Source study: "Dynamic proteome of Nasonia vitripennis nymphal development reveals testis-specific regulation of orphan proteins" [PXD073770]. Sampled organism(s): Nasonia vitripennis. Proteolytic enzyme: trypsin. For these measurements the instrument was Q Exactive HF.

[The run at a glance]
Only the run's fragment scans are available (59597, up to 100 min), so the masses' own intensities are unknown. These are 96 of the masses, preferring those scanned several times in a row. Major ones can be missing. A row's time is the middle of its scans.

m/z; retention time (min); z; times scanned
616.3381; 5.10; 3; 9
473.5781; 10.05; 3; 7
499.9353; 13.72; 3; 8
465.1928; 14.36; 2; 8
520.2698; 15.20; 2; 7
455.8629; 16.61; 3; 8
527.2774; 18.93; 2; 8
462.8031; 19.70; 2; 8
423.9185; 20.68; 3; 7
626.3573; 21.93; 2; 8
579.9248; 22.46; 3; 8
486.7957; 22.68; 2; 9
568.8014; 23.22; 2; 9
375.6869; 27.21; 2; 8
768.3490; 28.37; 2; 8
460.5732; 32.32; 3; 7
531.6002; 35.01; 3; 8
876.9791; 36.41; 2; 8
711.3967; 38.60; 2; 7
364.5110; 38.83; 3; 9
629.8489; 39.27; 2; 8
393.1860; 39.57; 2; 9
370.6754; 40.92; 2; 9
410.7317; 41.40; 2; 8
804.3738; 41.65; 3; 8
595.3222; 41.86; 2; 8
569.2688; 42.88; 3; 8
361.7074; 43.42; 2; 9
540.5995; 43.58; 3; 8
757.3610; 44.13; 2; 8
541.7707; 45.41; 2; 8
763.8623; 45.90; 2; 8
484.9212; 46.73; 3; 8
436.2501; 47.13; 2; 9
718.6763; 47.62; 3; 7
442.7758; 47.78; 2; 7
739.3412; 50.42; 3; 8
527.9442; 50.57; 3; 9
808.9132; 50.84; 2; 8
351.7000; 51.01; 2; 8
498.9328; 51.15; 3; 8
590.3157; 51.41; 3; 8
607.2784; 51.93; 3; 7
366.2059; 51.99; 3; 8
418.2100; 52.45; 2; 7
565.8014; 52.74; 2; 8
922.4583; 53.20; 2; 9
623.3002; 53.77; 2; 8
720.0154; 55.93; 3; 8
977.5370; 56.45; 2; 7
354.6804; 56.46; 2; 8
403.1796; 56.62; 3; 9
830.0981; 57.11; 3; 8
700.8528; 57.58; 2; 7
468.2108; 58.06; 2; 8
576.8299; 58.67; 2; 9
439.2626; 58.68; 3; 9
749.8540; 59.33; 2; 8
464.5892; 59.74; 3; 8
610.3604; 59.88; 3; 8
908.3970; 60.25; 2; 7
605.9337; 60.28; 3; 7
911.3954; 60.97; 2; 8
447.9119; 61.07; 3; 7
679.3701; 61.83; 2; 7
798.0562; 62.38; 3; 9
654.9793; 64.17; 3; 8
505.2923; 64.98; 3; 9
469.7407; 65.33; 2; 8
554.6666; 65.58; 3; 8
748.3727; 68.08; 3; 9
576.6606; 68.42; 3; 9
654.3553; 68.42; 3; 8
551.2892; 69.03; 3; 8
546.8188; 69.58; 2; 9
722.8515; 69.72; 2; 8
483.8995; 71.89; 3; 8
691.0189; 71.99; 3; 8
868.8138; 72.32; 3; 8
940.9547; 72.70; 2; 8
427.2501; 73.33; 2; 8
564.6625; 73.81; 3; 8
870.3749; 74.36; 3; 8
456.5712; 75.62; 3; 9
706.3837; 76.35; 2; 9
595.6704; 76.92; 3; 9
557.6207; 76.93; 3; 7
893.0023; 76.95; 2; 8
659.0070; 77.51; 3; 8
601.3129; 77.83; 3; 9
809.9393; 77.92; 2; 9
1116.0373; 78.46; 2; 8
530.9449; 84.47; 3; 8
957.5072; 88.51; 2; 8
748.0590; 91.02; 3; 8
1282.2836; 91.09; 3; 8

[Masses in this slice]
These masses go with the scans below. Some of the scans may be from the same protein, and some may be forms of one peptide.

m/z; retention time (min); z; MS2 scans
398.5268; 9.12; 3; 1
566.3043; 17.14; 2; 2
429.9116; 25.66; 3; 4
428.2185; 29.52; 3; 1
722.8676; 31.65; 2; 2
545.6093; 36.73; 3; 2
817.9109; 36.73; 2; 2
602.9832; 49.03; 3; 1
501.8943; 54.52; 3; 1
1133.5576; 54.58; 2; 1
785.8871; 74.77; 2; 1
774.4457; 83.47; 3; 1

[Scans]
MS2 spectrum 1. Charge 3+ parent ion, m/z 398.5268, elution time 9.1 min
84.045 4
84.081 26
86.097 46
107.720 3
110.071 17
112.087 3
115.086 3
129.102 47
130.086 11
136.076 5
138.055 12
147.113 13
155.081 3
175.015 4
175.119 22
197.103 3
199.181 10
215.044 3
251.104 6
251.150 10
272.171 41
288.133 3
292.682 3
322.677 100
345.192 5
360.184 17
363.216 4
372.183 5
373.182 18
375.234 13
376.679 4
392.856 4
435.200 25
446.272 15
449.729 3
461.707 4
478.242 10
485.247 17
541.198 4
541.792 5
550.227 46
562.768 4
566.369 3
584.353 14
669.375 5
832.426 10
Possible peptides:
* DYRDSREPR: 90%
From: RRM domain-containing protein (100115497, A0A7M7M6K2)
Explained peaks: 175.119 [y1], 272.171 [y2], 322.677 [y5 2+], 360.184 [y8 3+], 435.200 [b3], 550.227 [b4], 461.707 [b7 2+], 449.729 [y7-NH3 2+], 251.104 [a2], 392.856 [prec-NH3 3+], 373.182 [int. SRE], 84.045 [imm E-H2O], 112.087 [imm R-NH3], 136.076 [imm Y]

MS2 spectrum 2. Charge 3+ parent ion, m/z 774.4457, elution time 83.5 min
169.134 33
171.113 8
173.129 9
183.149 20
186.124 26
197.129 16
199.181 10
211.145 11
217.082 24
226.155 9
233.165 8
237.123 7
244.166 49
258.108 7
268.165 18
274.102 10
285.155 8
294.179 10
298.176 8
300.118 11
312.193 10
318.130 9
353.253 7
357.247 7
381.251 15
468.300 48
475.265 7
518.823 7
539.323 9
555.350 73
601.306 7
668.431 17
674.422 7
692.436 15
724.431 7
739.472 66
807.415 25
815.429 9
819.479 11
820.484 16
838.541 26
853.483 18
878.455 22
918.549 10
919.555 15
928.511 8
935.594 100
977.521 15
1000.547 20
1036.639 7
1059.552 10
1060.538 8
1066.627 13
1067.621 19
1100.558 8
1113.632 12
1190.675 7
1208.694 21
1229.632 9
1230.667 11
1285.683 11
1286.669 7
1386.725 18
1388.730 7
Possible peptides:
* GKPISLQEFLGDTPVALPTLPK: 99%
From: RRM domain-containing protein (100115497, A0A7M7M6K2)
Explained peaks: 244.166 [y2], 357.247 [y3], 555.350 [y5], 668.431 [y6], 739.472 [y7], 838.541 [y8], 935.594 [y9], 468.300 [y9 2+], 1036.639 [y10], 518.823 [y10 2+], 1208.694 [y12], 186.124 [b2], 724.431 [b7], 853.483 [b8], 1000.547 [b9], 1113.632 [b10], 1285.683 [b12], 1386.725 [b13], 226.155 [y2-H2O], 1190.675 [y12-H2O], 169.134 [int. PV-CO], 171.113 [int. LG], 183.149 [int. PI-CO], 197.129 [int. PV], 211.145 [int. PI], 217.082 [int. DT], 258.108 [int. QE], 268.165 [int. PVA], 274.102 [int. GDT], 294.179 [int. LPT-H2O], 298.176 [int. PIS], 312.193 [int. LPT], 381.251 [int. PVAL], 539.323 [int. PISLQ]
Likely co-fragmented peptide: GVQYLNEIKDSVVAGFQWAAK, charge 3, m/z 775.07; its peaks: 285.155 [b3], 475.265 [y4], 807.415 [y7], 878.455 [y8], 977.521 [y9]

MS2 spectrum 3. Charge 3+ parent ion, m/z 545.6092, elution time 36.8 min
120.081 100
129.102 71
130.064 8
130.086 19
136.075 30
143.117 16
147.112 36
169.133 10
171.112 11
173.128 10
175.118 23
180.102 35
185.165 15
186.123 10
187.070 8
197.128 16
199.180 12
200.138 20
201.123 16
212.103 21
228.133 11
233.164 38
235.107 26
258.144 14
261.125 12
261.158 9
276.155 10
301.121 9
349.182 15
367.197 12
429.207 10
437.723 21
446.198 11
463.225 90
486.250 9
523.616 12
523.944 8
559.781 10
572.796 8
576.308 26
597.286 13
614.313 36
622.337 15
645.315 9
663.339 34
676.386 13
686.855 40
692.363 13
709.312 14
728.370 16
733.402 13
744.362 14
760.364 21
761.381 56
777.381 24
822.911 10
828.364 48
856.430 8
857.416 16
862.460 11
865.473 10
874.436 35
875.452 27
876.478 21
Possible peptides:
* KLENEFPNSINSSR: 99%
From: (S)-3-amino-2-methylpropionate transaminase (A0A7M7LMN5)
Explained peaks: 175.118 [y1], 349.182 [y3], 463.225 [y4], 576.308 [y5], 663.339 [y6], 777.381 [y7], 874.436 [y8], 437.723 [y8 2+], 614.313 [b5], 761.381 [b6], 446.198 [y4-NH3], 760.364 [y7-NH3], 856.430 [y8-H2O], 857.416 [y8-NH3], 429.207 [y8-NH3 2+], 597.286 [b5-NH3], 173.128 [int. SI-CO], 200.138 [int. IN-CO], 201.123 [int. SI], 212.103 [int. PN], 228.133 [int. IN], 120.081 [imm F]

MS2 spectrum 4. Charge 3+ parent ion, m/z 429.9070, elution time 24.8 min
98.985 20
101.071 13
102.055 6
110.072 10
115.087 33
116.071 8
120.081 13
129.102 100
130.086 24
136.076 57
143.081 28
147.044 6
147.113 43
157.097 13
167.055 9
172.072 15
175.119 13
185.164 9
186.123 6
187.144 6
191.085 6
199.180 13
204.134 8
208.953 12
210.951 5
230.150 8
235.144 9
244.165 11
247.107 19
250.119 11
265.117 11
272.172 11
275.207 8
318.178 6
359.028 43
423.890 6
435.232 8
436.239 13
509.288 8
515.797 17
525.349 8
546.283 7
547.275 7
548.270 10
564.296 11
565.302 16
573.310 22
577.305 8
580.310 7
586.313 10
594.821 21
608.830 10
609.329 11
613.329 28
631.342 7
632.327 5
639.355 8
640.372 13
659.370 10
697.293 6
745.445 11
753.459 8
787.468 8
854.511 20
Possible peptides:
* VGNYTLDHLKK: 99%
From: (S)-3-amino-2-methylpropionate transaminase (A0A7M7LMN5)
Explained peaks: 147.113 [y1], 275.207 [y2], 525.349 [y4], 640.372 [y5], 753.459 [y6], 854.511 [y7], 509.288 [y8 2+], 594.821 [y10 2+], 157.097 [b2], 130.086 [y1-NH3], 586.313 [y10-NH3 2+], 129.102 [a2], 110.072 [imm H], 136.076 [imm Y]

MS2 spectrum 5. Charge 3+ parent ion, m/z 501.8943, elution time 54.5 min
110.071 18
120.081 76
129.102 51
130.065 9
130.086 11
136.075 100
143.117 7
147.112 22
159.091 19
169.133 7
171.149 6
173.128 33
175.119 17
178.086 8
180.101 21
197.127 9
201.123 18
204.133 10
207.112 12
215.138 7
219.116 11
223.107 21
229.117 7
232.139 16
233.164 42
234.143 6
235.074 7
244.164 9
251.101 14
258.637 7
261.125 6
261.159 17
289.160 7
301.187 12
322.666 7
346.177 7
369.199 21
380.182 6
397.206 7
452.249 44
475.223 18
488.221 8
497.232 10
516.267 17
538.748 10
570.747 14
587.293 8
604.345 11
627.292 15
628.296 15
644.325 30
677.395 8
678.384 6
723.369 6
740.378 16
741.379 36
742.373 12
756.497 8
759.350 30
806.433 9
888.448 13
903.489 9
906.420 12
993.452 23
Possible peptides:
* YSIM[Oxidation]SFDGAFHGR: 99%
From: (S)-3-amino-2-methylpropionate transaminase (A0A7M7LMN5)
Explained peaks: 175.119 [y1], 232.139 [y2], 369.199 [y3], 516.267 [y4], 258.637 [y4 2+], 644.325 [y6], 322.666 [y6 2+], 759.350 [y7], 380.182 [y7 2+], 906.420 [y8], 993.452 [y9], 497.232 [y9 2+], 570.747 [y10 2+], 627.292 [y11 2+], 251.101 [b2], 488.221 [y9-H2O 2+], 538.748 [y10-CH4SO 2+], 346.177 [b3-H2O], 223.107 [a2], 173.128 [int. SI-CO], 201.123 [int. SI], 235.074 [int. M[Oxidation]S], 261.125 [int. IM[Oxidation]], 110.071 [imm H], 120.081 [imm F], 136.075 [imm Y]

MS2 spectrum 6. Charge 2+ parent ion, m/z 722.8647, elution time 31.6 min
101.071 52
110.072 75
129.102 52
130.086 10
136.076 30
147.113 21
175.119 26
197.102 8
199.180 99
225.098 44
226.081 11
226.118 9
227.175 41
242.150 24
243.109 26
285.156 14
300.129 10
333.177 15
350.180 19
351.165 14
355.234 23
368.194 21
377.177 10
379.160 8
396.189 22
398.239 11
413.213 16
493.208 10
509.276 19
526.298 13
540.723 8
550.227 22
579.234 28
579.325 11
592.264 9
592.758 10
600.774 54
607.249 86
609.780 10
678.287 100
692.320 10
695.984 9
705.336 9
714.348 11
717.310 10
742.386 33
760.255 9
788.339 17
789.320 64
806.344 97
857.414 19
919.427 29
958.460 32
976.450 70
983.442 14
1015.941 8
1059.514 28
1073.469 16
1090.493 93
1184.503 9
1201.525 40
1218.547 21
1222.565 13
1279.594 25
Possible peptides:
* LLQNGIQAGGC[Carbamidomethyl]GEK: 99%
From: (S)-3-amino-2-methylpropionate transaminase (A0A7M7LMN5)
Explained peaks: 147.113 [y1], 333.177 [y3], 493.208 [y4], 550.227 [y5], 607.249 [y6], 678.287 [y7], 806.344 [y8], 919.427 [y9], 976.450 [y10], 1090.493 [y11], 1218.547 [y12], 609.780 [y12 2+], 227.175 [b2], 355.234 [b3], 526.298 [b5], 129.102 [y1-H2O], 130.086 [y1-NH3], 788.339 [y8-H2O], 789.320 [y8-NH3], 1073.469 [y11-NH3], 1201.525 [y12-NH3], 600.774 [y12-H2O 2+], 509.276 [b5-NH3], 199.180 [a2], 714.348 [prec-NH3 2+], 242.150 [int. LQ], 243.109 [int. QN], 285.156 [int. NGI], 300.129 [int. QNG], 413.213 [int. LQNG], 101.071 [imm Q]
Likely co-fragmented peptide: HSGM[Oxidation]SEDKGYTTDYYLQR, charge 3, m/z 722.98; its peaks: 175.119 [y1], 225.098 [b2], 579.325 [y4], 742.386 [y5], 760.255 [b7], 857.414 [y6], 958.460 [y7], 1059.514 [y8], 1222.565 [y9], 1279.594 [y10]

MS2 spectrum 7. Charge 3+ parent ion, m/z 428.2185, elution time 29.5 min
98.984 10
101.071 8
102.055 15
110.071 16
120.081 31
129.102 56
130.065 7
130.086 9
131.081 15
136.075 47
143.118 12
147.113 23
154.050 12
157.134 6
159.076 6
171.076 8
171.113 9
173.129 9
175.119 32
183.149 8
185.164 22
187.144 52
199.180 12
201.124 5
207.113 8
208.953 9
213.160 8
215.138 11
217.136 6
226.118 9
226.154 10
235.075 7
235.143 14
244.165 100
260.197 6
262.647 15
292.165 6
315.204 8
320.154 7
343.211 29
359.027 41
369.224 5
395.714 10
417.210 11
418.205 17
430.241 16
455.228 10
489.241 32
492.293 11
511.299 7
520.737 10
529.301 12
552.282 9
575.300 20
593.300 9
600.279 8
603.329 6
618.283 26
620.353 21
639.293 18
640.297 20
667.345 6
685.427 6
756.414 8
Possible peptides:
* YKYPLEANER: 99%
From: (S)-3-amino-2-methylpropionate transaminase (A0A7M7LMN5)
Explained peaks: 175.119 [y1], 418.205 [y3], 489.241 [y4], 618.283 [y5], 292.165 [b2], 455.228 [b3], 552.282 [b4], 600.279 [y5-H2O], 102.055 [imm E], 136.075 [imm Y]

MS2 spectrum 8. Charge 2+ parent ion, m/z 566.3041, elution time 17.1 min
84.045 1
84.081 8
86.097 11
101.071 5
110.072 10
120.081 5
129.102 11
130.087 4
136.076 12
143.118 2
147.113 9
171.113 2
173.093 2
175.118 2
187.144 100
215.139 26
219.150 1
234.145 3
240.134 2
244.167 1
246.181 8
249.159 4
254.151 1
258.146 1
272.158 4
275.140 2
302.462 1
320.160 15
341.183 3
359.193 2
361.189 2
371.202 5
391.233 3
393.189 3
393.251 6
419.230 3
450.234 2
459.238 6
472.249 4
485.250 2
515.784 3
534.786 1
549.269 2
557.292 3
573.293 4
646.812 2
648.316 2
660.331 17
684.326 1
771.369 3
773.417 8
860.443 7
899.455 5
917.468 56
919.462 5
Possible peptides:
* TLGSLSTTHSK: 99%
From: (S)-3-amino-2-methylpropionate transaminase (A0A7M7LMN5)
Explained peaks: 147.113 [y1], 234.145 [y2], 371.202 [y3], 472.249 [y4], 573.293 [y5], 660.331 [y6], 773.417 [y7], 860.443 [y8], 917.468 [y9], 459.238 [y9 2+], 515.784 [y10 2+], 215.139 [b2], 272.158 [b3], 359.193 [b4], 129.102 [y1-H2O], 130.087 [y1-NH3], 899.455 [y9-H2O], 450.234 [y9-H2O 2+], 254.151 [b3-H2O], 341.183 [b4-H2O], 187.144 [a2], 244.167 [a3], 557.292 [prec-H2O 2+], 143.118 [int. LG-CO], 171.113 [int. LG], 240.134 [int. LGS-H2O], 258.146 [int. LGS], 84.081 [imm K-NH3], 86.097 [imm L/I], 110.072 [imm H]

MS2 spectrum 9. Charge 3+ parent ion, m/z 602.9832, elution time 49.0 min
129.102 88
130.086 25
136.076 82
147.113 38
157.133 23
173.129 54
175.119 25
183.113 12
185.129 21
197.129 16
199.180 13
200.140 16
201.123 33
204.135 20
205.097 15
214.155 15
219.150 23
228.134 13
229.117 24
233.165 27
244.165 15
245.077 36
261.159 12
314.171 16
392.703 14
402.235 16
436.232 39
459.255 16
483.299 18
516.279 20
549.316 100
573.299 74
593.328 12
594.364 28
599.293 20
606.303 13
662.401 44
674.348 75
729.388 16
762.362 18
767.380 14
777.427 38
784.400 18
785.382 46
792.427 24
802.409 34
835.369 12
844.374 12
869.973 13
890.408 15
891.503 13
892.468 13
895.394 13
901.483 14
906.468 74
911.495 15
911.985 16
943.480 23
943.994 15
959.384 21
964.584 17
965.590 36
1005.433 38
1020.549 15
Possible peptides:
* HGGALLIDEVQTGGGPTGK: 99%
From: (S)-3-amino-2-methylpropionate transaminase (A0A7M7LMN5)
Explained peaks: 147.113 [y1], 204.135 [y2], 402.235 [y4], 459.255 [y5], 516.279 [y6], 573.299 [y7], 674.348 [y8], 802.409 [y9], 901.483 [y10], 436.232 [b5], 549.316 [b6], 662.401 [b7], 777.427 [b8], 906.468 [b9], 129.102 [y1-H2O], 130.086 [y1-NH3], 784.400 [y9-H2O], 785.382 [y9-NH3], 392.703 [y9-H2O 2+], 157.133 [int. AL-CO], 185.129 [int. AL], 200.140 [int. VQ-CO], 201.123 [int. ID-CO], 228.134 [int. VQ], 229.117 [int. ID], 245.077 [int. DE]

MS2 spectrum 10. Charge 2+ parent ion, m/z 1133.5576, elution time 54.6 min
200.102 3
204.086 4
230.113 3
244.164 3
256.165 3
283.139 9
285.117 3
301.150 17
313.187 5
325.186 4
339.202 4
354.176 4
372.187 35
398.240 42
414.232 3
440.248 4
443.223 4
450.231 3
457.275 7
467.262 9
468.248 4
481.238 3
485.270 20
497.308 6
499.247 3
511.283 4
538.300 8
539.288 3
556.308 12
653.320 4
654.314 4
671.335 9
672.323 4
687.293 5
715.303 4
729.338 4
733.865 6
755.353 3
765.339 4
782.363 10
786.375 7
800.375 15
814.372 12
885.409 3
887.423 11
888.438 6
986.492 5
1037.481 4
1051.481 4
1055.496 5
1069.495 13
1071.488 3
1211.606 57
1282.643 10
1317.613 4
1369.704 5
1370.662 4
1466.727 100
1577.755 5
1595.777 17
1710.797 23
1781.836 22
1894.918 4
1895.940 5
Possible peptides:
* ATQALADEPSAPQVTC[Carbamidomethyl]EVPGPK: 99%
From: (S)-3-amino-2-methylpropionate transaminase (A0A7M7LMN5)
Explained peaks: 244.164 [y2], 398.240 [y4], 497.308 [y5], 786.375 [y7], 887.423 [y8], 986.492 [y9], 1211.606 [y11], 1282.643 [y12], 1466.727 [y14], 733.865 [y14 2+], 1595.777 [y15], 1710.797 [y16], 1781.836 [y17], 1894.918 [y18], 301.150 [b3], 372.187 [b4], 485.270 [b5], 556.308 [b6], 671.335 [b7], 800.375 [b8], 1055.496 [b11], 1577.755 [y15-H2O], 283.139 [b3-H2O], 354.176 [b4-H2O], 467.262 [b5-H2O], 468.248 [b5-NH3], 538.300 [b6-H2O], 653.320 [b7-H2O], 654.314 [b7-NH3], 782.363 [b8-H2O], 1037.481 [b11-H2O], 457.275 [a5], 200.102 [int. QA], 230.113 [int. TQ], 256.165 [int. ALA], 313.187 [int. QAL], 325.186 [int. PQV], 414.232 [int. TQAL], 481.238 [int. PSAPQ], 715.303 [int. PQVTC[Carbamidomethyl]E]

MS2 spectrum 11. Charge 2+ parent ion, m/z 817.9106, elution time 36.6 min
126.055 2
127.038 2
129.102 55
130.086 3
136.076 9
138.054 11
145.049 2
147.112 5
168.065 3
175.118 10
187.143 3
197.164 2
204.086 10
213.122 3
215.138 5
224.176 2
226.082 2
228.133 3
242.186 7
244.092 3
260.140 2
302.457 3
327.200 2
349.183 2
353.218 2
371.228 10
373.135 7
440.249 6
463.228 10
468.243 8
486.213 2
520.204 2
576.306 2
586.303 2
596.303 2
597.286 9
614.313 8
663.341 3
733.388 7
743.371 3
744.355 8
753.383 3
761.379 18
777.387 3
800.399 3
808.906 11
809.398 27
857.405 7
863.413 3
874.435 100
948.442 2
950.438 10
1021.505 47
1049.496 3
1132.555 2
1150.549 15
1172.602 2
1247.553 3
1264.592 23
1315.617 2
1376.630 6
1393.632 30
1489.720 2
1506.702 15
The same neutral mass as scan 3, at another charge and at about the same time. The peaks in common include that scan's b6, y1, y3, y4, y5, y6, y7 and y8.
Possible peptides:
* KLENEFPNSINSSR: 99%
From: (S)-3-amino-2-methylpropionate transaminase (A0A7M7LMN5)
Explained peaks: 175.118 [y1], 349.183 [y3], 463.228 [y4], 576.306 [y5], 663.341 [y6], 777.387 [y7], 874.435 [y8], 1021.505 [y9], 1150.549 [y10], 1264.592 [y11], 1393.632 [y12], 1506.702 [y13], 242.186 [b2], 371.228 [b3], 614.313 [b5], 761.379 [b6], 1172.602 [b10], 857.405 [y8-NH3], 1247.553 [y11-NH3], 224.176 [b2-H2O], 353.218 [b3-H2O], 468.243 [b4-NH3], 596.303 [b5-H2O], 597.286 [b5-NH3], 743.371 [b6-H2O], 744.355 [b6-NH3], 733.388 [a6], 808.906 [prec-H2O 2+], 809.398 [prec-NH3 2+], 226.082 [int. EN-H2O], 228.133 [int. IN], 244.092 [int. EN], 373.135 [int. ENE], 520.204 [int. ENEF]

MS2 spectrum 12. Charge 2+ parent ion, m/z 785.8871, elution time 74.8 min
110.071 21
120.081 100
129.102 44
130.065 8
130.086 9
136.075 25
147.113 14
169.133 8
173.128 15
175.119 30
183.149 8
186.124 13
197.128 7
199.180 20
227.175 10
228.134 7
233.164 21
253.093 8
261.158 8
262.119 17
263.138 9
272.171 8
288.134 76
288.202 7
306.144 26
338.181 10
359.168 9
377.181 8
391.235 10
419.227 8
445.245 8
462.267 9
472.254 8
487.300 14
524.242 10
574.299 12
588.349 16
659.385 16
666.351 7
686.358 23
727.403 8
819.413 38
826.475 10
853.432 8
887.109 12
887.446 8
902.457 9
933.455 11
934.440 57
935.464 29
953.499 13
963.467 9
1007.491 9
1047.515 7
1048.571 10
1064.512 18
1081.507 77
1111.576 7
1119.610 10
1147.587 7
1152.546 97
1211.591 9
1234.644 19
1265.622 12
Possible peptides:
* GTFIAFDC[Carbamidomethyl]ATAQLR: 99%
From: (S)-3-amino-2-methylpropionate transaminase (A0A7M7LMN5)
Explained peaks: 175.119 [y1], 288.202 [y2], 487.300 [y4], 588.349 [y5], 659.385 [y6], 819.413 [y7], 934.440 [y8], 1081.507 [y9], 1152.546 [y10], 1265.622 [y11], 306.144 [b3], 419.227 [b4], 288.134 [b3-H2O], 472.254 [b5-H2O], 391.235 [a4], 233.164 [int. FI-CO], 261.158 [int. FI], 120.081 [imm F]
Likely co-fragmented peptide: SLHDALC[Carbamidomethyl]VLTSTVR, charge 2, m/z 786.41; its peaks: 338.181 [b3], 462.267 [y4], 524.242 [b5], 1234.644 [y11]

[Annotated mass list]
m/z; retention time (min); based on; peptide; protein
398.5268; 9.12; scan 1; DYRDSREPR; RRM domain-containing protein (A0A7M7M6K2)
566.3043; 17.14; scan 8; TLGSLSTTHSK; (S)-3-amino-2-methylpropionate transaminase (A0A7M7LMN5)
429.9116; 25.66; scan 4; VGNYTLDHLKK; (S)-3-amino-2-methylpropionate transaminase (A0A7M7LMN5)
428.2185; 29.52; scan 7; YKYPLEANER; (S)-3-amino-2-methylpropionate transaminase (A0A7M7LMN5)
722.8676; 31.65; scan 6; LLQNGIQAGGC[Carbamidomethyl]GEK; (S)-3-amino-2-methylpropionate transaminase (A0A7M7LMN5)
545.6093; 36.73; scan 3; KLENEFPNSINSSR; (S)-3-amino-2-methylpropionate transaminase (A0A7M7LMN5)
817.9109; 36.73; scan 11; KLENEFPNSINSSR; (S)-3-amino-2-methylpropionate transaminase (A0A7M7LMN5)
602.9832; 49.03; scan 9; HGGALLIDEVQTGGGPTGK; (S)-3-amino-2-methylpropionate transaminase (A0A7M7LMN5)
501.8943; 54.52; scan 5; YSIM[Oxidation]SFDGAFHGR; (S)-3-amino-2-methylpropionate transaminase (A0A7M7LMN5)
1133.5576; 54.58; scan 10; ATQALADEPSAPQVTC[Carbamidomethyl]EVPGPK; (S)-3-amino-2-methylpropionate transaminase (A0A7M7LMN5)
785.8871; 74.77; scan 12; GTFIAFDC[Carbamidomethyl]ATAQLR; (S)-3-amino-2-methylpropionate transaminase (A0A7M7LMN5)
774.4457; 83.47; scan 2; GKPISLQEFLGDTPVALPTLPK; RRM domain-containing protein (A0A7M7M6K2)

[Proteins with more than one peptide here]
- Scans 1 and 2: 2 peptides of RRM domain-containing protein (100115497, A0A7M7M6K2). These scans cover residues 11-32 and 469-477 of its 555 residues.
- Scans 3, 4, 5, 6, 7, 8, 9, 10, 11 and 12: 9 peptides of (S)-3-amino-2-methylpropionate transaminase (A0A7M7LMN5). These scans cover residues 22-43, 199-222, 242-251, 311-329, 403-426, 429-442 and 449-462 of its 490 residues.